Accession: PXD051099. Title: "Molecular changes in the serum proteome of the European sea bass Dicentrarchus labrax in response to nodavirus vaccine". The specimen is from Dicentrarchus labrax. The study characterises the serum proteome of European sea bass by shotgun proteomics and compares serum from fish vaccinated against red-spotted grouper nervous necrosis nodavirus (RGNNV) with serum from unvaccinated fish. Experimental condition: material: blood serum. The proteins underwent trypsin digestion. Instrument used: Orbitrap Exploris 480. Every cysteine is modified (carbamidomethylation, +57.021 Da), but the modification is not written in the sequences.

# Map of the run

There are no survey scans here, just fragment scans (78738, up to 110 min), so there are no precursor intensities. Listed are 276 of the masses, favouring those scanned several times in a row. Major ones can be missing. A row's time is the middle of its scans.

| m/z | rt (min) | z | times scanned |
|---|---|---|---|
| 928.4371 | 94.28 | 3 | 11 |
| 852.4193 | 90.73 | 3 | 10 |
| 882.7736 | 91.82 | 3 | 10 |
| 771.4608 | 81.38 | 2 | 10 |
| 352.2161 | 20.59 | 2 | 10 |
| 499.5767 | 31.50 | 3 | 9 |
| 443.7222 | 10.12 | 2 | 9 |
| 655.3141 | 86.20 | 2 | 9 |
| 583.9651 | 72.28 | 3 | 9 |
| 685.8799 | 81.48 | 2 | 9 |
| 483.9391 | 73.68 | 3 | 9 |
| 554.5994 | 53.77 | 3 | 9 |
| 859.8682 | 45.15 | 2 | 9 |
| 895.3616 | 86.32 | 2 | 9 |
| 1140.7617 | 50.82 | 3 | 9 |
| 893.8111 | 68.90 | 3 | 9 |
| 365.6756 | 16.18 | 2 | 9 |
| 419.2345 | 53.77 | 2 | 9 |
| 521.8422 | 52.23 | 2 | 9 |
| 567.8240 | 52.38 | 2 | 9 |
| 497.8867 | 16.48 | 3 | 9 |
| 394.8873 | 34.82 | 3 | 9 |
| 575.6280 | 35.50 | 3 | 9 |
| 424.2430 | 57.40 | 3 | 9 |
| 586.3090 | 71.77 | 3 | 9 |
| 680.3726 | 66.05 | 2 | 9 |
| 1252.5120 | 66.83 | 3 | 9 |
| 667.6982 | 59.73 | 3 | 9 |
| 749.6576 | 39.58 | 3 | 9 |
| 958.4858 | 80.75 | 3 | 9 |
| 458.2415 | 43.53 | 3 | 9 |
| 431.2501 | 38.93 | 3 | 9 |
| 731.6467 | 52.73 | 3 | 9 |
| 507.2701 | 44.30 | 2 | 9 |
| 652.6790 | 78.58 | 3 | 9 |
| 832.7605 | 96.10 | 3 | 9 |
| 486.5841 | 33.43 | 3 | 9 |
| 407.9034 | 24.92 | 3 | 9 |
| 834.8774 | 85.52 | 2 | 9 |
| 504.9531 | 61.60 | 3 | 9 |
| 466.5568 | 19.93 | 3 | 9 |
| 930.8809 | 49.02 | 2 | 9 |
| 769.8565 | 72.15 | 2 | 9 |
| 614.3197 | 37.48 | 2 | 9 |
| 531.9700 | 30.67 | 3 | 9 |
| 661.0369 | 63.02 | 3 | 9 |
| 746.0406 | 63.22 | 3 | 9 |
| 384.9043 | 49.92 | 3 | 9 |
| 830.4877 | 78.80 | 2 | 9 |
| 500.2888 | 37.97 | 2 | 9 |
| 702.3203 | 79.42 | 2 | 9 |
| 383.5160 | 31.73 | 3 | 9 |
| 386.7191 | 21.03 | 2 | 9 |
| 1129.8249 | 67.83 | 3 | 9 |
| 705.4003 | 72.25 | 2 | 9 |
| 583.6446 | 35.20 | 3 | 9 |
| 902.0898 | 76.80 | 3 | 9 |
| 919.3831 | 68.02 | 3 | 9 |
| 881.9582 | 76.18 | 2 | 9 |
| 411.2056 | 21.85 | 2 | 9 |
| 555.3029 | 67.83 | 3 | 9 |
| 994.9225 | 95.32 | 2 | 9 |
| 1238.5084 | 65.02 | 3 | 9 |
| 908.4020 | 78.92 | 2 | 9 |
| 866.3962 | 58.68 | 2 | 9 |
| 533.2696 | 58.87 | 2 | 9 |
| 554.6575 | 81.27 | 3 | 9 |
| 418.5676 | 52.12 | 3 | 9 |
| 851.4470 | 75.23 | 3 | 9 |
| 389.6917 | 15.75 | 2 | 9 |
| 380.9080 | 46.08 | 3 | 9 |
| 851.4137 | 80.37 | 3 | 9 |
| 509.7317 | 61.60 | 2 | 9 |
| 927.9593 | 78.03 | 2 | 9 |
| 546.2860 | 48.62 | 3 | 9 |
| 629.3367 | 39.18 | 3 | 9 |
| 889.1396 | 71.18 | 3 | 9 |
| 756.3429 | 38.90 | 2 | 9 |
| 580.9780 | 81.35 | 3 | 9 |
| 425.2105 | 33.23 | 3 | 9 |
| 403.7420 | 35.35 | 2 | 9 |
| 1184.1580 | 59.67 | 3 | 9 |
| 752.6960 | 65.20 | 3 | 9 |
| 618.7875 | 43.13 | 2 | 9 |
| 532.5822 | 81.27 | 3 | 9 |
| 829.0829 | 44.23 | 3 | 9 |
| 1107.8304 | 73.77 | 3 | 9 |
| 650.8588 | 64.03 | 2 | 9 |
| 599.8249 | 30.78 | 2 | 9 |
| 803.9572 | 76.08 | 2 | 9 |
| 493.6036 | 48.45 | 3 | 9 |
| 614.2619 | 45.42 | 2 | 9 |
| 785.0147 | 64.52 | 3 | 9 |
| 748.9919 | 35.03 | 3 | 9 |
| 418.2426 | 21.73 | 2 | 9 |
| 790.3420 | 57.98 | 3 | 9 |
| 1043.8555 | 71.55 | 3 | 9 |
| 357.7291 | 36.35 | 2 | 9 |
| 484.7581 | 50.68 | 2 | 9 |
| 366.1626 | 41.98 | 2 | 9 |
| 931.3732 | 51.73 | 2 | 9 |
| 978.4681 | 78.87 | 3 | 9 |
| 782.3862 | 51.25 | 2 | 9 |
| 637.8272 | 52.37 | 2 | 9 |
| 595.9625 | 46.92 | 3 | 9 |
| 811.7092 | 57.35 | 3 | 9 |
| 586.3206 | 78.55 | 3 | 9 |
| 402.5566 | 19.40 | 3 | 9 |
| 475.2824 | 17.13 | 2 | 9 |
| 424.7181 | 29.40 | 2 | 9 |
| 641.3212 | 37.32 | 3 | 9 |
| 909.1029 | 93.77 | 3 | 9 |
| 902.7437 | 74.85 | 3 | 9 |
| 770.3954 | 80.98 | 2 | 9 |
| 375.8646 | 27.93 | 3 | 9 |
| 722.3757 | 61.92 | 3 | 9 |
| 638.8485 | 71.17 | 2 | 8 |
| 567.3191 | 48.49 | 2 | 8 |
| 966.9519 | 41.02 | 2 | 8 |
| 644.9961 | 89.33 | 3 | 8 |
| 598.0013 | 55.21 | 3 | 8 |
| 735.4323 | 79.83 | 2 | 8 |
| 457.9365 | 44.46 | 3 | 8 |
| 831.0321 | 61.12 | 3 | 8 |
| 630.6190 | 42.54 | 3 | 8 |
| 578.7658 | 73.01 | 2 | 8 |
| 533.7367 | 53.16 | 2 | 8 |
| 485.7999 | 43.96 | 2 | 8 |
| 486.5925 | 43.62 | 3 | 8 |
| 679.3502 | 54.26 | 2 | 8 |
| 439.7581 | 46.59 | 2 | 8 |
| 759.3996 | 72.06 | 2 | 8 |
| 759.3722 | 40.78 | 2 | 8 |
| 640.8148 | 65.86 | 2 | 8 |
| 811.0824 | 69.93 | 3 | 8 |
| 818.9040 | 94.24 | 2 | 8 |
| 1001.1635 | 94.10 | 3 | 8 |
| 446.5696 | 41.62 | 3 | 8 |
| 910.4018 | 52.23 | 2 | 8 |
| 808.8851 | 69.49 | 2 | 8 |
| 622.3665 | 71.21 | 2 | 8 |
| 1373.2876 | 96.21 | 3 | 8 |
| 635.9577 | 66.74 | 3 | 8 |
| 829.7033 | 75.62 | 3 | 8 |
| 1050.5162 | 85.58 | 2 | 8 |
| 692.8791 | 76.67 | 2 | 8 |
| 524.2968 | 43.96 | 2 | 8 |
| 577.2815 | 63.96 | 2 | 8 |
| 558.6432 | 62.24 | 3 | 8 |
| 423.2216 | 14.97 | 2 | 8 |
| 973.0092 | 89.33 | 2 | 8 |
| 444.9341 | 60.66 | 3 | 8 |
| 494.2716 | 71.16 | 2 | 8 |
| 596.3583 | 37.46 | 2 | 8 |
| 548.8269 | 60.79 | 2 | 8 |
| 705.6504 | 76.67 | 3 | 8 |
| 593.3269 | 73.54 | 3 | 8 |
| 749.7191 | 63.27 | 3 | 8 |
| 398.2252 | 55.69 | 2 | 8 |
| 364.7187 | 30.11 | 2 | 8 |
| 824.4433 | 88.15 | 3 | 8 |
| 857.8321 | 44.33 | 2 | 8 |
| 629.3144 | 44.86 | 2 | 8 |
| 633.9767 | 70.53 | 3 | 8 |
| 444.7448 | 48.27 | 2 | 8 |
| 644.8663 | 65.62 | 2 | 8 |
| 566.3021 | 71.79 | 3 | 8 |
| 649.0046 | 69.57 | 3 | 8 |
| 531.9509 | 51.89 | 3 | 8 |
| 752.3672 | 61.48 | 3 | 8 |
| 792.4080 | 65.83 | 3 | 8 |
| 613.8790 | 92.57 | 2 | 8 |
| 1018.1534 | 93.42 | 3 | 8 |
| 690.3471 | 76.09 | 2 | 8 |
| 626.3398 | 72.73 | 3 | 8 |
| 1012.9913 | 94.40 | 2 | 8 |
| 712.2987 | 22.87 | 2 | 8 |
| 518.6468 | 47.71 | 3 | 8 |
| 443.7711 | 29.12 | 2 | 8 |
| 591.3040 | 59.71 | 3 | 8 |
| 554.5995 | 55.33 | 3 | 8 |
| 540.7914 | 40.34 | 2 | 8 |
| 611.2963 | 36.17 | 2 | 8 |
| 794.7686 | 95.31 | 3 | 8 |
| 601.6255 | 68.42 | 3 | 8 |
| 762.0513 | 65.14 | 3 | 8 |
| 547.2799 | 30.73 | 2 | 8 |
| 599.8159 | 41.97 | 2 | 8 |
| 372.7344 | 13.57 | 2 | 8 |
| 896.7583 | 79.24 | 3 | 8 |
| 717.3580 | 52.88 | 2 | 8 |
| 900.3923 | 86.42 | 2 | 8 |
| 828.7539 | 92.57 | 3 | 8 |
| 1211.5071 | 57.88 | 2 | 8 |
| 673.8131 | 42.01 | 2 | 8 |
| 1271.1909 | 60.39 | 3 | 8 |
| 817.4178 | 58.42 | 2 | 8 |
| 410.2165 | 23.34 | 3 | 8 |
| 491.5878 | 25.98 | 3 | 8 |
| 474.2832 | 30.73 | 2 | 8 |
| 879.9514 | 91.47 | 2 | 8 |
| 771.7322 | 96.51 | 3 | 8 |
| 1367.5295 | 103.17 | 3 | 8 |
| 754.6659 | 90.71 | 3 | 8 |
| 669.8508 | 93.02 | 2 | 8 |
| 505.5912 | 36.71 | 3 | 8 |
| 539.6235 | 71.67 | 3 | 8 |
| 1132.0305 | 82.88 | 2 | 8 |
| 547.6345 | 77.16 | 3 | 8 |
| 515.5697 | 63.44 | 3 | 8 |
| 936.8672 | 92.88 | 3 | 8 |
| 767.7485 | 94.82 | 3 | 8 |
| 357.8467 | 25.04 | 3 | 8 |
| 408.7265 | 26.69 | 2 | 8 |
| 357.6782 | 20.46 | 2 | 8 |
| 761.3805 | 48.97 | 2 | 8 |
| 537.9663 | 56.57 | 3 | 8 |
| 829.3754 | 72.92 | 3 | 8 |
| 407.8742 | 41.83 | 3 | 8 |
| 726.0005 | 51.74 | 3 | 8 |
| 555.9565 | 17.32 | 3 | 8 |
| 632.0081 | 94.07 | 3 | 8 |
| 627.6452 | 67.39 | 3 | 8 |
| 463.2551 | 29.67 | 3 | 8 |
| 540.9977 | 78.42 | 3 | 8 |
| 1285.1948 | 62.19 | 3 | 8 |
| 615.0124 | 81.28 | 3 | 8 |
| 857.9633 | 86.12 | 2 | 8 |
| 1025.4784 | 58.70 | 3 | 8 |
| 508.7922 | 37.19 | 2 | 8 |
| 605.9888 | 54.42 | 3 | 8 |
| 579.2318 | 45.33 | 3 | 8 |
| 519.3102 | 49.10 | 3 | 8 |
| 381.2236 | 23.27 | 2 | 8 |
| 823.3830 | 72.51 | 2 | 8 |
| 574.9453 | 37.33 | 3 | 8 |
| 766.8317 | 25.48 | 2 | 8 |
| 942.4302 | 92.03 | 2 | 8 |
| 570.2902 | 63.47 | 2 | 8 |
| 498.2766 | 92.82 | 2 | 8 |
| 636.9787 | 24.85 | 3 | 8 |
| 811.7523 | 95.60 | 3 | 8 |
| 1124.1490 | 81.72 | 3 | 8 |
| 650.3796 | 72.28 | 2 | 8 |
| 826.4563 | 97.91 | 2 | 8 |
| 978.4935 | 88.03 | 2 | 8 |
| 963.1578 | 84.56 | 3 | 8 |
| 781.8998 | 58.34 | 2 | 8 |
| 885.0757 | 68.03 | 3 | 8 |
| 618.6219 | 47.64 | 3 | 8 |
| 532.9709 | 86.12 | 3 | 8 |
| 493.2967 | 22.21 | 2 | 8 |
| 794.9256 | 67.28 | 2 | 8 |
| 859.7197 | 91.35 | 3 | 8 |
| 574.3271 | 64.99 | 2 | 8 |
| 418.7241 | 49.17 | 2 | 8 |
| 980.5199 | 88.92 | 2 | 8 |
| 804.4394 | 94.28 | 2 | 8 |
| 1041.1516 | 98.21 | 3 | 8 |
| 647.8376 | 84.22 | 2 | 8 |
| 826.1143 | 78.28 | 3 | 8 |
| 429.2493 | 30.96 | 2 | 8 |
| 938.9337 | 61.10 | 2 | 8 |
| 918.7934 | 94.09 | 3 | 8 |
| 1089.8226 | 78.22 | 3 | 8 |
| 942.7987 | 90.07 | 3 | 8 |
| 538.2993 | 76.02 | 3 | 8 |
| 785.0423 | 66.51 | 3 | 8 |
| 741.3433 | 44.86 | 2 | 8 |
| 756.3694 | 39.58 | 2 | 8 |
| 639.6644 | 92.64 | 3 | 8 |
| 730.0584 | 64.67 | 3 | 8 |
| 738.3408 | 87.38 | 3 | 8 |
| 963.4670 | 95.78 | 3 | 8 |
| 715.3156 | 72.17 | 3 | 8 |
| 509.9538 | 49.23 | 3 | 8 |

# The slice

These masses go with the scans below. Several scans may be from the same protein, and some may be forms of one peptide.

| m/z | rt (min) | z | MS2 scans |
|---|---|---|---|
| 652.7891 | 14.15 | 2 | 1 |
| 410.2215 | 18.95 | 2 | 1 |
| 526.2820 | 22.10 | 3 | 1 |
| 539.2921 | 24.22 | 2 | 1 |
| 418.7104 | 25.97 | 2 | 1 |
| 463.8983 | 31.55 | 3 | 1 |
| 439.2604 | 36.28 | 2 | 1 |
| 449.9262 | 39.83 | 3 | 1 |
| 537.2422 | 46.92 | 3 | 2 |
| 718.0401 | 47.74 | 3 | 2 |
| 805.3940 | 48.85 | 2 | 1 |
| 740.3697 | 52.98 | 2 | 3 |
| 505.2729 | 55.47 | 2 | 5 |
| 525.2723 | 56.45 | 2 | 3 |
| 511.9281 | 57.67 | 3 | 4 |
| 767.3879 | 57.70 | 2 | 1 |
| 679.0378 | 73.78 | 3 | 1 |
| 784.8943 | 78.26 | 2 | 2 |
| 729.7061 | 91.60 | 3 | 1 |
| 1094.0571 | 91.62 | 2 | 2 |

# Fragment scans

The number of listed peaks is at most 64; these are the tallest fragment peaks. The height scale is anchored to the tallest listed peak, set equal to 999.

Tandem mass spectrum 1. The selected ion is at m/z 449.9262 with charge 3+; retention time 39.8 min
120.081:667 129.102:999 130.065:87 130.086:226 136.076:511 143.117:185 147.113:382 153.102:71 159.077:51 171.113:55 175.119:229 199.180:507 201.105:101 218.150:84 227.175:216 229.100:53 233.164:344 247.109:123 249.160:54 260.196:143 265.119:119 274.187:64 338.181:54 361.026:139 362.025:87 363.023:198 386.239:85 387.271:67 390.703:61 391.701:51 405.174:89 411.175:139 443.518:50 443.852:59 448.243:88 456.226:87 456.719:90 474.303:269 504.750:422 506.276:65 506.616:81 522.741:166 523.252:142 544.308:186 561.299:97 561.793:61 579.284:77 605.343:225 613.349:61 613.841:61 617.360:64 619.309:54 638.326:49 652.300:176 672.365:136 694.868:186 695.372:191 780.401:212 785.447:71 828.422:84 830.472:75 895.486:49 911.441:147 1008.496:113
Assignment: FIASVNVKNDLK (confidence 0.90)
Fragment annotation:
y1-H2O 129.10
immonium F 120.08
y1 147.11
a2 233.16
y1-NH3 130.09
y10²⁺ 544.31
y2 260.20
y7 830.47
y5 617.36

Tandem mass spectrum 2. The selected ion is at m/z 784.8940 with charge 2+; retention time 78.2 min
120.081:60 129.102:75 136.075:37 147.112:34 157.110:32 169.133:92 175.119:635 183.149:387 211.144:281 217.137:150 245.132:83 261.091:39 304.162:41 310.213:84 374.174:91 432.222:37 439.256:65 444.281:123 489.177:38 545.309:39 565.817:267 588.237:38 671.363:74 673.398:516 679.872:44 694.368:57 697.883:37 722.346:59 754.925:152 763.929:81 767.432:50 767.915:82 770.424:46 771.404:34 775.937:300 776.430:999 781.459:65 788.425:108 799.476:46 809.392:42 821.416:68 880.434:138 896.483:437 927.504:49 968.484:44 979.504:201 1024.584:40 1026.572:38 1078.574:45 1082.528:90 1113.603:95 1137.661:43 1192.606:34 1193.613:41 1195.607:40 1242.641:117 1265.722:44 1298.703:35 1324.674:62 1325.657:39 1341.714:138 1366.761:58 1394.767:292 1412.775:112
Assignment: IMEINFVNDAQFK (confidence 0.90)
Fragment annotation:
a2 217.14
b3 374.17
y9 1082.53
b2 245.13
y1-H2O 129.10
y7 821.42
immonium F 120.08
y6 722.35
y8 968.48
y10 1195.61
y1 147.11
Probable co-eluting peptide: MDQNVVADVCIFR/2 at m/z 783.87, with y1 175.12, b4 489.18, y5 694.37, y6 809.39, y7 880.43, y8 979.50, y9 1078.57, y10 1192.61

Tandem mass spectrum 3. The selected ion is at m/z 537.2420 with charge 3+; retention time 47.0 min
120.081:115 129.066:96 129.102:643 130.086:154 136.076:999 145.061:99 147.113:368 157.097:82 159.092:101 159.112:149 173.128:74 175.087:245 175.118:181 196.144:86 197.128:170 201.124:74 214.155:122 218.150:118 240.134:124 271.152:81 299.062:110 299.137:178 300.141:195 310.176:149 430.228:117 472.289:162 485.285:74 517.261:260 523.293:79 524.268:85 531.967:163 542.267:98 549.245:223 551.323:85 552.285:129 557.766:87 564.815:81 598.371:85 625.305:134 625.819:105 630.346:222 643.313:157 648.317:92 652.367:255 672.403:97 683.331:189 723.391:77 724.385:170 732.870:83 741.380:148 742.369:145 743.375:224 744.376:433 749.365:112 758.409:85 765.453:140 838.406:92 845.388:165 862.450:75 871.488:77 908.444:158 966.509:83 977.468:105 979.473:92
Assignment: NSYMHDITVNMER (confidence 0.99)
Fragment annotation:
immonium Y 136.08
y4 549.25
y1 175.12
y6 749.37
y8 977.47
y5 648.32
y9²⁺ 557.77
y7 862.45
Probable co-eluting peptide: QLLEKELQLSGPEK/3 at m/z 537.97, with y1 147.11, y4 430.23, y5 517.26, y6 630.35, y7 758.41, y8 871.49

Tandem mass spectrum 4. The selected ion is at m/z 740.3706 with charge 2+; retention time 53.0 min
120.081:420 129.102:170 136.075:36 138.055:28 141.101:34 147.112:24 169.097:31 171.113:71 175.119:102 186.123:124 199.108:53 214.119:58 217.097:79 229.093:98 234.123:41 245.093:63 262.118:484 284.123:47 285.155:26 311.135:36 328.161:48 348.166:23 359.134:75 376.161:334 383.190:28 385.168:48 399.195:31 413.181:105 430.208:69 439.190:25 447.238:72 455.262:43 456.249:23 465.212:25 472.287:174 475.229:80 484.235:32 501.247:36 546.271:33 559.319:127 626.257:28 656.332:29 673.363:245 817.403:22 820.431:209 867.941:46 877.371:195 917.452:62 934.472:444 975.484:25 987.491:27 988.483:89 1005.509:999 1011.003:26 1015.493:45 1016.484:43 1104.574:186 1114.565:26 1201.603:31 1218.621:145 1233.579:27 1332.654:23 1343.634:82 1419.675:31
Assignment: FNNVANFNSPSLR (confidence 0.99)
Fragment annotation:
y9 1005.51
b2 262.12
y8 934.47
immonium F 120.08
b3 376.16
y6 673.36
y7 820.43
y10 1104.57
y4 472.29
y11 1218.62
y5 559.32
int(NV-CO) 186.12
y1 175.12
int(NN) 229.09
y9-NH3 988.48
b4 475.23
b3-NH3 359.13
a4 447.24
int(VA) 171.11
b2-NH3 245.09
y8-NH3 917.45
int(NV) 214.12
int(NNV) 328.16
y4-NH3 455.26
a2 234.12
b5 546.27
int(NNVA) 399.20
y11-NH3 1201.60
y6-NH3 656.33
y9-H2O 987.49
int(NVA) 285.16
y12 1332.65
a3 348.17
Probable co-eluting peptide: TPADVTTLSVEVKPEADCTGK/3 at m/z 740.03, with y1 147.11, b2 199.11, y4 465.21, y8 877.37, b11 1114.57, y11 1233.58, y13 1419.68

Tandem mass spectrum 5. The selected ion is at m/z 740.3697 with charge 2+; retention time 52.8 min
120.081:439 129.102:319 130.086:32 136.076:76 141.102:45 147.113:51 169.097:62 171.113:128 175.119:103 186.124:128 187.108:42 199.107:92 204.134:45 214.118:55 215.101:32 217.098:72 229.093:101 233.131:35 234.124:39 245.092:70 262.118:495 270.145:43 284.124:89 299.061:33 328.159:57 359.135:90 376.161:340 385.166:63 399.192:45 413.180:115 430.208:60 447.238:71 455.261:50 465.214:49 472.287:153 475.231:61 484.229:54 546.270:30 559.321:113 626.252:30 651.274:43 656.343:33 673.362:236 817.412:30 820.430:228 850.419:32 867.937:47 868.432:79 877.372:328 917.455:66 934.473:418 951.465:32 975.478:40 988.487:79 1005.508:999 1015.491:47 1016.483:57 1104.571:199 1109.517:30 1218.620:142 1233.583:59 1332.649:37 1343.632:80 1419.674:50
Same precursor as scan 4 and at about the same time. Recurring here: scan 4's y4, y5, y6, y7, y8, y9, y10 and y11.
Assignment: FNNVANFNSPSLR (confidence 0.99)
Fragment annotation:
y9 1005.51
b2 262.12
immonium F 120.08
y8 934.47
b3 376.16
y6 673.36
y7 820.43
y10 1104.57
y4 472.29
y11 1218.62
int(VA) 171.11
int(NV-CO) 186.12
y5 559.32
y1 175.12
int(NN) 229.09
b3-NH3 359.14
y9-NH3 988.49
b2-NH3 245.09
b4 475.23
int(NNV) 328.16
int(NV) 214.12
y4-NH3 455.26
a2 234.12
b5 546.27
Probable co-eluting peptide: TPADVTTLSVEVKPEADCTGK/3 at m/z 740.03, with y1 147.11, b2 199.11, y2 204.13, b3 270.15, y4 465.21, y6 651.27, y8 877.37, y11 1233.58, y12 1332.65, y13 1419.67

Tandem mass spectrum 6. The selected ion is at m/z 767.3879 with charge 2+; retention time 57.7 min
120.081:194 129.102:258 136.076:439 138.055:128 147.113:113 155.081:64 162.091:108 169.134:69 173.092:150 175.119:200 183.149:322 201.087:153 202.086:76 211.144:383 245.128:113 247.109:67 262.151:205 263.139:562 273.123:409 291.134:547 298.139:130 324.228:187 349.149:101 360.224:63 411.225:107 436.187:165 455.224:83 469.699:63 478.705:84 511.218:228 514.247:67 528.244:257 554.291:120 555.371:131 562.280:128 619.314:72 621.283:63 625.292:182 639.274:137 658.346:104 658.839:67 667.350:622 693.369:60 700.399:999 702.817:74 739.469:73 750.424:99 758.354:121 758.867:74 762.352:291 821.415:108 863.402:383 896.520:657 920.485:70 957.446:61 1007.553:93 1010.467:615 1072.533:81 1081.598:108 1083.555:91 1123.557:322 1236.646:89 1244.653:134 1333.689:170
Assignment: AEPLLFTHSFESR (confidence 0.99)
Fragment annotation:
y11²⁺ 667.35
y8 1010.47
y7 863.40
y9 1123.56
y6 762.35
y2 262.15
y1 175.12
immonium F 120.08
int(PLL) 324.23
y5 625.29
y11 1333.69
b2 201.09
a2 173.09
b3 298.14
y9²⁺ 562.28
y2-NH3 245.13
b4 411.23
y11-H2O²⁺ 658.35
y10 1236.65
parent-NH3²⁺ 758.87
y11-NH3²⁺ 658.84

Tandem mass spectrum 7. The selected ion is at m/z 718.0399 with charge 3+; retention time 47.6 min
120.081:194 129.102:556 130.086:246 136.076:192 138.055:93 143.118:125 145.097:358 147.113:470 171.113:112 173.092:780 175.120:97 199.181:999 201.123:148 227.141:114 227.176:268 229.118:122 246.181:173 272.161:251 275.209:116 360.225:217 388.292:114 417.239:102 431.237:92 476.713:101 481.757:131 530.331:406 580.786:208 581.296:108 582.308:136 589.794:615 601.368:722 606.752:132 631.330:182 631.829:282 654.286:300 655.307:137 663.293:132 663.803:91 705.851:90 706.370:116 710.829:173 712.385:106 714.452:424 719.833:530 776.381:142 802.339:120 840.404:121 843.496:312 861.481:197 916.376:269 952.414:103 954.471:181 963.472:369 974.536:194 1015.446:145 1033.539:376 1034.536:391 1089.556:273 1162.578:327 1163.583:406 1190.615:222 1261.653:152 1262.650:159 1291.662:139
Assignment: LLGTHTTHTTDMEIAGLNVK (confidence 0.99)
Fragment annotation:
a2 199.18
y6 601.37
b11²⁺ 589.79
y1-H2O 129.10
b13²⁺ 719.83
y1 147.11
y7 714.45
y5 530.33
y18²⁺ 963.47
y8 843.50
y10 1089.56
b2 227.18
int(LGT) 272.16
y1-NH3 130.09
y11 1190.62
y3 360.23
b11-H2O²⁺ 580.79
y9 974.54
y18-H2O²⁺ 954.47
b13-H2O²⁺ 710.83
y2 246.18
b14²⁺ 776.38
y12 1291.66
b12²⁺ 655.31
b9²⁺ 481.76
int(LG-CO) 143.12
b16²⁺ 840.40
int(LG) 171.11
b8²⁺ 431.24
y13-H2O²⁺ 705.85

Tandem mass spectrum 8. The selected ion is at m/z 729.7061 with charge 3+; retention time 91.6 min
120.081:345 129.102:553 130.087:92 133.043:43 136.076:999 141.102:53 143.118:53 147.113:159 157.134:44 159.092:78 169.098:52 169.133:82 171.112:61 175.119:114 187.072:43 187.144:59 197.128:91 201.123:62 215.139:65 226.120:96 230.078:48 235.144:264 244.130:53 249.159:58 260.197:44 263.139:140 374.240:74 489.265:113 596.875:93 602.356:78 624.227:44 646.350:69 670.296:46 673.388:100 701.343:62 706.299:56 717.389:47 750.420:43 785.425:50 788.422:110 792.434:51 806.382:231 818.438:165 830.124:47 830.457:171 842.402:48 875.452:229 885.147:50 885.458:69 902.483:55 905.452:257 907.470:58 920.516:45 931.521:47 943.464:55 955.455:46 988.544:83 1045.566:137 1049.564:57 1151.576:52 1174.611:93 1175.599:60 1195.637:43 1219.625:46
Assignment: VNEDGLILSNNIVGSLNEMR (confidence 0.60)
Fragment annotation:
y8 905.45
y7 806.38
y1 175.12
b11-H2O 1151.58

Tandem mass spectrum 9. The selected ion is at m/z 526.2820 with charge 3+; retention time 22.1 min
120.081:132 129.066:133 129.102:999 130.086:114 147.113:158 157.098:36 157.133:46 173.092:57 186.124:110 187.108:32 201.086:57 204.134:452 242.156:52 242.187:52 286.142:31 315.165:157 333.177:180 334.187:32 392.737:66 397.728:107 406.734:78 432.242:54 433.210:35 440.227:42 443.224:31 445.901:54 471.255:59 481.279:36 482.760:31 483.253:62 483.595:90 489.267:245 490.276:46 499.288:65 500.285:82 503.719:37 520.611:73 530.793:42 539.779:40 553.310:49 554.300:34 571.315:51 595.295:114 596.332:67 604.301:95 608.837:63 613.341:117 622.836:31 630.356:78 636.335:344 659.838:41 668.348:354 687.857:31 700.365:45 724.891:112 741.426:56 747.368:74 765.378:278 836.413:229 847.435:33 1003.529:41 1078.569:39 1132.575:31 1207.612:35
Assignment: GAIKENKAEFGVEGK (confidence 0.99)
Fragment annotation:
y1-H2O 129.10
y2 204.13
y12²⁺ 668.35
y6 636.34
y7 765.38
y5 489.27
y8 836.41
y3 333.18
y1 147.11
y3-H2O 315.17
b2 129.07
immonium F 120.08
y1-NH3 130.09
y11-H2O²⁺ 595.30
y13²⁺ 724.89
y2-H2O 186.12
b8-H2O²⁺ 397.73
y11²⁺ 604.30
y13³⁺ 483.60
int(KENK) 500.29
b8²⁺ 406.73
y7-H2O 747.37
parent-NH3³⁺ 520.61
b5 499.29
b9²⁺ 471.26
int(AE-CO) 173.09
int(AE) 201.09
b7 741.43
y12³⁺ 445.90
y4 432.24
int(IK) 242.19
y12-NH3²⁺ 659.84
y10²⁺ 539.78
int(GV) 157.10
b5-H2O 481.28
int(EFGV) 433.21
y2-NH3 187.11
int(GVE) 286.14
b12²⁺ 622.84
int(ENKA) 443.22
y9²⁺ 482.76

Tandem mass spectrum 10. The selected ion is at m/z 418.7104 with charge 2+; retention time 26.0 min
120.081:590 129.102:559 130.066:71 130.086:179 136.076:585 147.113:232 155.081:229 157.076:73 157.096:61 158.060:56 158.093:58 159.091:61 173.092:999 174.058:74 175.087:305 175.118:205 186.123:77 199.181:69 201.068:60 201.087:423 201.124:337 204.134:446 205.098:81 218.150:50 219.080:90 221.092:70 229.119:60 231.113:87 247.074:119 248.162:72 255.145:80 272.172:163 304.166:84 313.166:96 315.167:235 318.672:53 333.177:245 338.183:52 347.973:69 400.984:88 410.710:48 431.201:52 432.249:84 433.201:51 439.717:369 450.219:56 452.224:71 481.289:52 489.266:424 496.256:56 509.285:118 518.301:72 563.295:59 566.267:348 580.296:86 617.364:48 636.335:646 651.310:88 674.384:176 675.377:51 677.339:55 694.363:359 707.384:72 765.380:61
Relative to scan 9, this peptide measures about 740.42 Da lighter. The peaks in common include that scan's y1, y2, y3, y4, y5, y6 and y7.
Assignment: AEFGVEGK (confidence 0.99)
Fragment annotation:
a2 173.09
y6 636.34
immonium F 120.08
y1-H2O 129.10
y2 204.13
y5 489.27
b2 201.09
int(VE-CO) 201.12
y3 333.18
y3-H2O 315.17
y1 147.11
y1-NH3 130.09
y4 432.25
int(FGV) 304.17
int(FG) 205.10
y2-H2O 186.12
y7 765.38
int(GV) 157.10
int(VE) 229.12
y6²⁺ 318.67

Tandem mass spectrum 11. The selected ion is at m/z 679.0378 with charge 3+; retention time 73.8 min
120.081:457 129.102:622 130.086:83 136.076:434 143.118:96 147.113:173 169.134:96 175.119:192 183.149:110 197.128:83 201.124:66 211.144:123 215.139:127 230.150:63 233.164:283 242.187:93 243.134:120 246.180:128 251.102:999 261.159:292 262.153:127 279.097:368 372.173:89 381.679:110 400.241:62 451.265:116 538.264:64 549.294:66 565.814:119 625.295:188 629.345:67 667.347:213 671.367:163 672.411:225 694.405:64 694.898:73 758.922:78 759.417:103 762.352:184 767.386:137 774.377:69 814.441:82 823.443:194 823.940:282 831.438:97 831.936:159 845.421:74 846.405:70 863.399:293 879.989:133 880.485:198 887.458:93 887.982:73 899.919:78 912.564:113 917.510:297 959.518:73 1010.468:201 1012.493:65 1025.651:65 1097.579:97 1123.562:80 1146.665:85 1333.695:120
Against scan 6, this peptide measures about 501.33 Da heavier. The peaks in common include that scan's y2, y5, y6, y7, y8, y9, y11 and y11²⁺. Moved by the same mass: that scan's b4 to 912.56 (b8 here).
Assignment: FLLKAEPLLFTHSFESR (confidence 0.99)
Fragment annotation:
immonium F 120.08
y7 863.40
b2 261.16
a2 233.16
y11²⁺ 667.35
y8 1010.47
y1 175.12
y5 625.30
y6 762.35
y14²⁺ isotope 831.94
y13²⁺ 767.39
y2 262.15
y11 1333.70
b8 912.56
y6²⁺ 381.68
y14²⁺ 831.44
b14-NH3²⁺ 814.44
y9 1123.56
y15²⁺ 887.98
b9 1025.65
y4 538.26
b7²⁺ 400.24

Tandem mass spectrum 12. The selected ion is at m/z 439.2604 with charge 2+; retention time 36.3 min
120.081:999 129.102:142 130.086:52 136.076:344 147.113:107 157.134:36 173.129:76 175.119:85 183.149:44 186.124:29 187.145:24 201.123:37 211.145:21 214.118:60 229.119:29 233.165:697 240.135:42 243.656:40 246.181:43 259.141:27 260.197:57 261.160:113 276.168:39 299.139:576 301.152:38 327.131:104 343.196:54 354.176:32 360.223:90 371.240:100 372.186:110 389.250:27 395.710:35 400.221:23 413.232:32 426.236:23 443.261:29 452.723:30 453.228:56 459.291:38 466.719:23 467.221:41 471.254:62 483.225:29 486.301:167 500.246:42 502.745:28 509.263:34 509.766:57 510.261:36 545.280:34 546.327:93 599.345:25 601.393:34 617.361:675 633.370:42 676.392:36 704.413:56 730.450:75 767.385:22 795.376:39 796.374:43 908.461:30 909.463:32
Assignment: FIASVNVK (confidence 0.99)
Fragment annotation:
immonium F 120.08
a2 233.17
y6 617.36
y1-H2O 129.10
b2 261.16
int(ASVN) 372.19
y1 147.11
y5 546.33
y3 360.22
y7 730.45
int(VN) 214.12
y3-NH3 343.20
y1-NH3 130.09
y2 246.18
int(SVN) 301.15
y4 459.29
int(VN-CO) 186.12
y6-H2O 599.35
int(SVNV) 400.22

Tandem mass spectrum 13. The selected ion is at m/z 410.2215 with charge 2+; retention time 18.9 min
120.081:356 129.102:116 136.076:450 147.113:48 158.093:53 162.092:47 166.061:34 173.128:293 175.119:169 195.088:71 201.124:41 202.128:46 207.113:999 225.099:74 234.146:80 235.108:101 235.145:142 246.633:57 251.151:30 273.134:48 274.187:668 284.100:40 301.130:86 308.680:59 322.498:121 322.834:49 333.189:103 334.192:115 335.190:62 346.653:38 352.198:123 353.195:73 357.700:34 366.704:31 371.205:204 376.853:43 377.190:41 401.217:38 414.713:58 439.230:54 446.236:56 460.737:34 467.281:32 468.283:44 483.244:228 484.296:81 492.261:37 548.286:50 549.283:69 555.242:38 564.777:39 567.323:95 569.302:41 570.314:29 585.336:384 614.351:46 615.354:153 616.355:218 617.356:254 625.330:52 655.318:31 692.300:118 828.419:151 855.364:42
Assignment: SFTLHSK (confidence 0.99)
Fragment annotation:
a2 207.11
y5 585.34
immonium F 120.08
y3 371.21
int(TLH) 352.20
y1-H2O 129.10
b2 235.11
y5-H2O 567.32
y4 484.30
y2 234.15
y3-H2O 353.20
int(TLHS) 439.23
y1 147.11
parent-H2O²⁺ 401.22
y6-H2O²⁺ 357.70
b6-H2O 655.32
y6²⁺ 366.70

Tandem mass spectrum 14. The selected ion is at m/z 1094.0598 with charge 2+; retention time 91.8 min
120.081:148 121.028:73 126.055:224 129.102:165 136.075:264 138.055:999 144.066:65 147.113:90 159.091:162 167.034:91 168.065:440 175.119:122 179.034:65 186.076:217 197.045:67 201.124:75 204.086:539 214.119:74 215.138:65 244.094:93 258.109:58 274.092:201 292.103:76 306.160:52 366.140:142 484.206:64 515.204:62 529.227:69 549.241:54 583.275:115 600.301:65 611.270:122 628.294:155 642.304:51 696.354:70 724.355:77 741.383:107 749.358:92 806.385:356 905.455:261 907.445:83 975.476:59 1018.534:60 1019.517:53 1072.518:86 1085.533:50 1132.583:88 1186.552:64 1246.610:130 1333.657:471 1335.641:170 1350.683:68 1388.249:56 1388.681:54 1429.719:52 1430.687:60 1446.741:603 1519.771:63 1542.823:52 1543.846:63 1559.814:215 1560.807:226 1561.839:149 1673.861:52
Assignment: VNEDGLILSNNIVGSLNEMR (confidence 0.99)
Fragment annotation:
y13 1446.74
y12 1333.66
y7 806.39
y8 905.46
y14 isotope 1560.81
y14 1559.81
b6 628.29
y11 1246.61
b6-NH3 611.27
y1 175.12
b7 741.38
y6 749.36
y10 1132.58
b7-NH3 724.36
b2 214.12
a6 600.30
b5 515.20
y9 1018.53
y4 549.24
y13-NH3 1429.72
y2 306.16
y14-NH3 1542.82
parent-NH3²⁺ 1085.53

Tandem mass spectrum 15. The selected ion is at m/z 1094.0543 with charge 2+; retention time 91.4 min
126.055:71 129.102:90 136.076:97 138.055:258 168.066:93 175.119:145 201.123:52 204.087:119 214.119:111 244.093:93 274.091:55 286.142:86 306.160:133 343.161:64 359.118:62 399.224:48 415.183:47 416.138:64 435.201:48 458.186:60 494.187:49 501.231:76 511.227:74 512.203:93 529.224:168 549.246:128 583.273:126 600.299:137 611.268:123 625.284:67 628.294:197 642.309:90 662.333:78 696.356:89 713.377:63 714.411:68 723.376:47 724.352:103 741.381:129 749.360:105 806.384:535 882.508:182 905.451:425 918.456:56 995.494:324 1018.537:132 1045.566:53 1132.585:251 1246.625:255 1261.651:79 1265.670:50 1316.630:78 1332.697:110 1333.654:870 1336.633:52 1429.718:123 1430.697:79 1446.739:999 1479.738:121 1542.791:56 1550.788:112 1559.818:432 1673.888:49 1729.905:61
Same precursor as scan 14 and at about the same time. The peaks in common include scan 14's y7, y8, y9, y10, y11, y12, y13 and y14.
Assignment: VNEDGLILSNNIVGSLNEMR (confidence 0.99)
Fragment annotation:
y13 1446.74
y12 1333.65
y7 806.38
y14 1559.82
y8 905.45
y11 1246.63
y10 1132.59
b6 628.29
y1 175.12
a6 600.30
y2 306.16
y9 1018.54
b7 741.38
y4 549.25
y13-NH3 1429.72
b6-NH3 611.27
b2 214.12
y6 749.36
b7-NH3 724.35
int(NE) 244.09
int(DGL) 286.14
y5 662.33
y12-NH3 1316.63
int(NEDG) 416.14
b3 343.16
int(NED) 359.12
b4 458.19
y14-NH3 1542.79
int(LS) 201.12
int(DGLI) 399.22
y3 435.20
b7-H2O 723.38
int(EDGL) 415.18

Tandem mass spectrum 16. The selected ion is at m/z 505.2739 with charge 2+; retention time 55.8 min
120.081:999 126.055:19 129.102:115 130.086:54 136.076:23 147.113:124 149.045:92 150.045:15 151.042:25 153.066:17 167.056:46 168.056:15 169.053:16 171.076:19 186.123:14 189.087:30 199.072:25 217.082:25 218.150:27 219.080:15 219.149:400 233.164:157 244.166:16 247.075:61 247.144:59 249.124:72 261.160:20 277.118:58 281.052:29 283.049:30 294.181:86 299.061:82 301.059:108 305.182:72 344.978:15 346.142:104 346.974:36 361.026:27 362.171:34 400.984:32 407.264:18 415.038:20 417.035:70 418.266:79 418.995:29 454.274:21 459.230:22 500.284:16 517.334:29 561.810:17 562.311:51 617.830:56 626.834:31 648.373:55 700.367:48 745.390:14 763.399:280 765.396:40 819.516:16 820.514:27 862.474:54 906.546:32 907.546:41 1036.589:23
Assignment: FVDMVLSAK (confidence 0.99)
Fragment annotation:
immonium F 120.08
a2 219.15
y7 763.40
y1 147.11
y1-H2O 129.10
int(VDM) 346.14
y4 418.27
y3 305.18
int(DM) 247.08
b2 247.14
y6 648.37
y1-NH3 130.09
y8 862.47
b3 362.17
y5 517.33
y2 218.15
int(DMVL) 459.23
int(DM-CO) 219.08
y7-H2O 745.39

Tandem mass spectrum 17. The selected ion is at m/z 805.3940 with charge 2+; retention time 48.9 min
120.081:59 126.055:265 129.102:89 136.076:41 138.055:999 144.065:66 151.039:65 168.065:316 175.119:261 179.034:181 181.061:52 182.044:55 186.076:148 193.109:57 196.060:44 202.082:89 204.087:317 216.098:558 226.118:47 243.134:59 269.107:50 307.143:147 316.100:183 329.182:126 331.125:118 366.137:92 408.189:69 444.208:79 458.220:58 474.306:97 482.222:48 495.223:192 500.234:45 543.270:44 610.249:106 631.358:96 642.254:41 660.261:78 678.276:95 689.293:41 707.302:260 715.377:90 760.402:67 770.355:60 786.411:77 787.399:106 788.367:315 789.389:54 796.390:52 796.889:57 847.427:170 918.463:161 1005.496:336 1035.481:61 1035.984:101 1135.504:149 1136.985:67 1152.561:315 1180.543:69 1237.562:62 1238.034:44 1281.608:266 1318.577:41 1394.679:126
Assignment: SQIEFSASEGQASLR (confidence 0.99)
Fragment annotation:
b2 216.10
y10 1005.50
y11 1152.56
y12 1281.61
y1 175.12
y8 847.43
y9 918.46
b3 329.18
y13 1394.68
y6 631.36
y7 760.40
immonium F 120.08
b4 458.22
parent-NH3²⁺ 796.89
parent-H2O²⁺ 796.39

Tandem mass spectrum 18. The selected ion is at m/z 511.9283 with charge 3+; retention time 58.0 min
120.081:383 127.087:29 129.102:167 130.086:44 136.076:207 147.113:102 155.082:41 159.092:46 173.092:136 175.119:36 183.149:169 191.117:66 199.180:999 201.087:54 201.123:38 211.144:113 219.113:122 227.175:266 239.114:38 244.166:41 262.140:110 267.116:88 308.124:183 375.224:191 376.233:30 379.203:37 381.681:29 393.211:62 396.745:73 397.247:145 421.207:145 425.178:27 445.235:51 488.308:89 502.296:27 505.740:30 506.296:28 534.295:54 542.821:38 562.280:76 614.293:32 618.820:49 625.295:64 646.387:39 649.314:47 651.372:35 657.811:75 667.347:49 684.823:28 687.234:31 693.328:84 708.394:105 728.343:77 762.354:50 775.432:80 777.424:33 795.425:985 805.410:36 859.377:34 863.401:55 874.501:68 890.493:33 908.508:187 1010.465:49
The same neutral mass as scan 6, in a different charge state and at about the same time. Shared peaks include scan 6's b2, y1, y5, y6, y7, y8, y9²⁺ and y11²⁺.
Assignment: AEPLLFTHSFESR (confidence 0.99)
Fragment annotation:
immonium F 120.08
a2 173.09
y9²⁺ 562.28
y5 625.30
b4-H2O 393.21
y7 863.40
b2 201.09
y11³⁺ 445.24
y6 762.35
y11²⁺ 667.35
y8 1010.47
y10²⁺ 618.82
y1 175.12
y8²⁺ 505.74
y6²⁺ 381.68
b5-H2O 506.30
Probable co-eluting peptide: LLSGYILDK/2 at m/z 511.30, with y1 147.11, b2 227.18, y2 262.14, y3 375.22, y4 488.31, b5 534.30, y5 651.37, y6 708.39, y7 795.43, y8 908.51

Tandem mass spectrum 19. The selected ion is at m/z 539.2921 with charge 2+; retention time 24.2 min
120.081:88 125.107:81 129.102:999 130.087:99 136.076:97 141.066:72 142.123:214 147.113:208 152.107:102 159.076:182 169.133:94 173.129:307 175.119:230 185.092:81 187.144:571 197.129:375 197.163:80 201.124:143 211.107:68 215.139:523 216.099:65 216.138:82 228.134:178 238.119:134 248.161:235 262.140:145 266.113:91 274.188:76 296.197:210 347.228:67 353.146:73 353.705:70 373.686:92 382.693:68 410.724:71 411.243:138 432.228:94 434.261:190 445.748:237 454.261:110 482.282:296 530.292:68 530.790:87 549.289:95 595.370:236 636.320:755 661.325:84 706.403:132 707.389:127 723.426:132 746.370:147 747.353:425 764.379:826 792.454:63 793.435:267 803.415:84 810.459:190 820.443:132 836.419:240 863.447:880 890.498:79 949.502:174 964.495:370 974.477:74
Assignment: LTVQSDSVTK (confidence 0.99)
Fragment annotation:
y1-H2O 129.10
y8 863.45
y7 764.38
y6 636.32
a2 187.14
b2 215.14
y7-NH3 747.35
b2-H2O 197.13
y9 964.50
int(TV-CO) 173.13
y2 248.16
b3-H2O 296.20
y1 147.11
y4 434.26
int(VQ) 228.13
y7-H2O 746.37
int(TV) 201.12
y1-NH3 130.09
y5 549.29
y8²⁺ 432.23
y7-H2O²⁺ 373.69
parent-H2O²⁺ isotope 530.79
parent-H2O²⁺ 530.29
y7²⁺ 382.69
y3 347.23
int(QS) 216.10

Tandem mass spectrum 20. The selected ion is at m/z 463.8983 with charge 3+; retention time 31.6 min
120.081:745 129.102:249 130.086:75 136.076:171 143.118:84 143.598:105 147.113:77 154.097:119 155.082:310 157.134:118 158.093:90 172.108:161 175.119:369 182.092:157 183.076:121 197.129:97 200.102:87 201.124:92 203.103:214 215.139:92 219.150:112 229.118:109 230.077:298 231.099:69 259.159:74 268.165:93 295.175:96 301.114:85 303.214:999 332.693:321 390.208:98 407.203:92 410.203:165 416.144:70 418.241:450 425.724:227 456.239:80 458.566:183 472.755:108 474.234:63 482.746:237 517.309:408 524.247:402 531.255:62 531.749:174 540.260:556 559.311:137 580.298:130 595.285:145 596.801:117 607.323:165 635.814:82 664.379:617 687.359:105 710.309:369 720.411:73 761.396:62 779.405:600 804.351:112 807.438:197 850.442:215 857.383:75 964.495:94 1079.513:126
Assignment: TENTHSLSLTMR (confidence 0.90)
Fragment annotation:
y1 175.12
a2 203.10
y7 807.44
y5 607.32
y10²⁺ 580.30
y8²⁺ 472.76
y3 407.20
y1-NH3 158.09
y11-H2O²⁺ 635.81
y6 720.41
b2 231.10
Probable co-eluting peptide: QAIDNADFVDKR/3 at m/z 464.57, with b2 200.10, y2 303.21, y3 418.24, y4 517.31, y5 664.38, y6 779.41, y7 850.44, y9 1079.51

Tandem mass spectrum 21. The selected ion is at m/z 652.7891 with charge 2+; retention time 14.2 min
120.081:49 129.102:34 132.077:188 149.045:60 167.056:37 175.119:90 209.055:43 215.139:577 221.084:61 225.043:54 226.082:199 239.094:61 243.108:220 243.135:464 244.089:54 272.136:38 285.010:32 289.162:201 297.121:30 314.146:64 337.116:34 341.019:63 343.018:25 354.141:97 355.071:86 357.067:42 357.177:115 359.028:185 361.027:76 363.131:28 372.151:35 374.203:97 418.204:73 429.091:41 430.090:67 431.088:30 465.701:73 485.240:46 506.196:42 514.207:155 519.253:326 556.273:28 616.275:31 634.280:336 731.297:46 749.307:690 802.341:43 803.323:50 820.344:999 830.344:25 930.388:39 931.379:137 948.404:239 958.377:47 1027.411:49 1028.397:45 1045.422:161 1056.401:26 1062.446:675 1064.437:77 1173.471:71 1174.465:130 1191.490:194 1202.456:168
Assignment: IENQADDTENR (confidence 0.99)
Fragment annotation:
y7 820.34
y6 749.31
y9 1062.45
a2 215.14
b2 243.14
y5 634.28
y4 519.25
y8 948.40
int(NQ) 243.11
y2 289.16
y10 1191.49
y9-NH3 1045.42
y8-NH3 931.38
y10-NH3 1174.47
b3 357.18
int(ENQ-H2O) 354.14
y1 175.12
y3 418.20
y8-H2O²⁺ 465.70
y10-H2O 1173.47
int(NQA) 314.15
y7-NH3 803.32
y6-H2O 731.30
b4 485.24
y7-H2O 802.34
y8-H2O 930.39
y2-NH3 272.14
int(ENQ) 372.15
y5-H2O 616.28
b5 556.27

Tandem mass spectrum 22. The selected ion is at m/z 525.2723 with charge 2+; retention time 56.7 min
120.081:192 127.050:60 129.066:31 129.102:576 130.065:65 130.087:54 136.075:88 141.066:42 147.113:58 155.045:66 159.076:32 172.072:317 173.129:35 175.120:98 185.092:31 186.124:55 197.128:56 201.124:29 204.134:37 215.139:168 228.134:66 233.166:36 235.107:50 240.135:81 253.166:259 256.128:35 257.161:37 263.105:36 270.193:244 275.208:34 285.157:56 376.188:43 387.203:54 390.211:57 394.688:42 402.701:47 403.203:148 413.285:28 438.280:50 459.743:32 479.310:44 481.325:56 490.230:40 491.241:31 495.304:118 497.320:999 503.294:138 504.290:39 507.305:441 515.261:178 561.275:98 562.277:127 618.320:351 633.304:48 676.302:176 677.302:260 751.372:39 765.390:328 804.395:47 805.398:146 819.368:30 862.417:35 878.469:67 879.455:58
Assignment: GNLFDINTR (confidence 0.99)
Fragment annotation:
y5 618.32
y6 765.39
b2 172.07
immonium F 120.08
y4 503.29
y1 175.12
y7 878.47
b2-NH3 155.05
y3 390.21
b3 285.16
int(LFD) 376.19
int(NLFD) 490.23
a3 257.16

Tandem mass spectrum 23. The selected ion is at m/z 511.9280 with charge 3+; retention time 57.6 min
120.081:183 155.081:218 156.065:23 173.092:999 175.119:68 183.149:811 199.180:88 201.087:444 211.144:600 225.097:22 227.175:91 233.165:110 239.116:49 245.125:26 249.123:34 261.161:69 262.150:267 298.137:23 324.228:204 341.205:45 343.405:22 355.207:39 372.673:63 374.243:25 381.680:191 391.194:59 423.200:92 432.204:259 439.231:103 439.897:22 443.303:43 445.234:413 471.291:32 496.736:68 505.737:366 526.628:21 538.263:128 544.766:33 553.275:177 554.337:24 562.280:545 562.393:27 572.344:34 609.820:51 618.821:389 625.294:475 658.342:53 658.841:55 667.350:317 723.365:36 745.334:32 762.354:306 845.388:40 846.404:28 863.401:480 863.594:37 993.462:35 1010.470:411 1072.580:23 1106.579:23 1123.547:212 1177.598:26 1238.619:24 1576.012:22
The same precursor as scan 18 and at about the same time. Shared peaks include that scan's y6²⁺, y7, y8, y8²⁺, y9²⁺, y10²⁺, y11²⁺ and y11³⁺.
Assignment: AEPLLFTHSFESR (confidence 0.99)
Fragment annotation:
a2 173.09
int(PL-CO) 183.15
int(PL) 211.14
y9²⁺ 562.28
y7 863.40
y5 625.29
b2 201.09
y11³⁺ 445.23
y8 1010.47
y10²⁺ 618.82
y8²⁺ 505.74
y11²⁺ 667.35
y6 762.35
y2 262.15
y7²⁺ 432.20
y9 1123.55
int(PLL) 324.23
y6²⁺ 381.68
immonium F 120.08
y9-H2O²⁺ 553.28
y4 538.26
int(LF-CO) 233.17
y7-H2O²⁺ 423.20
int(LL) 227.18
int(LL-CO) 199.18
int(LF) 261.16
y8-H2O²⁺ 496.74
y1 175.12
y6-H2O²⁺ 372.67
y3 391.19
y11-NH3²⁺ 658.84
y11-H2O²⁺ 658.34
y10-H2O²⁺ 609.82
int(TH) 239.12
y7-H2O 845.39
int(PLLFT) 572.34
int(FT) 249.12
y6-NH3 745.33
y2-NH3 245.13
int(LLF) 374.24
b3 298.14
int(HS) 225.10

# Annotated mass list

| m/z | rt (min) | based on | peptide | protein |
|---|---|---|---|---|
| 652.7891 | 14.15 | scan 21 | IENQADDTENR | pum2 |
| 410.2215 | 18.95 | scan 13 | SFTLHSK | pum2 |
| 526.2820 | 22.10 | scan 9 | GAIKENKAEFGVEGK | pum2 |
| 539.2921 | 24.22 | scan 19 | LTVQSDSVTK | pum2 |
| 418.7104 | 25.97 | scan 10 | AEFGVEGK | pum2 |
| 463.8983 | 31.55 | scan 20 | TENTHSLSLTMR | pum2 |
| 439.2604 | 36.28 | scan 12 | FIASVNVK | pum2 |
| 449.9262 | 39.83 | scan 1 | FIASVNVKNDLK | pum2 |
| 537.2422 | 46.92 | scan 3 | NSYMHDITVNMER | pum2 |
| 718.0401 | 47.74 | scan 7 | LLGTHTTHTTDMEIAGLNVK | pum2 |
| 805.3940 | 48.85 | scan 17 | SQIEFSASEGQASLR | pum2 |
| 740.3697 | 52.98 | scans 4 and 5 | FNNVANFNSPSLR | pum2 |
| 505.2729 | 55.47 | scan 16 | FVDMVLSAK | pum2 |
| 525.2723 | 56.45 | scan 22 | GNLFDINTR | pum2 |
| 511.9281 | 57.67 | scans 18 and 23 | AEPLLFTHSFESR | pum2 |
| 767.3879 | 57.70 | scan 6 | AEPLLFTHSFESR | pum2 |
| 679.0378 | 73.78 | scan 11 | FLLKAEPLLFTHSFESR | pum2 |
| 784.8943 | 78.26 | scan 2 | IMEINFVNDAQFK | pum2 |
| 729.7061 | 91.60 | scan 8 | VNEDGLILSNNIVGSLNEMR (uncertain) | pum2, if the peptide is right |
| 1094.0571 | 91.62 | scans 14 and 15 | VNEDGLILSNNIVGSLNEMR | pum2 |

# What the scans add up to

- Scans 1, 2, 3, 4, 5, 6, 7, 9, 10, 11, 12, 13, 14, 15, 16, 17, 18, 19, 20, 21, 22 and 23: 18 peptides of Vitellogenin domain-containing protein (pum2, A0A8C4GTF6). These scans cover residues 1495-1504, 1512-1537, 1615-1629, 1643-1651, 1658-1696, 1705-1742, 1771-1779, 1786-1818 and 1858-1874 of its 3268 residues. Scan 8 may belong here too.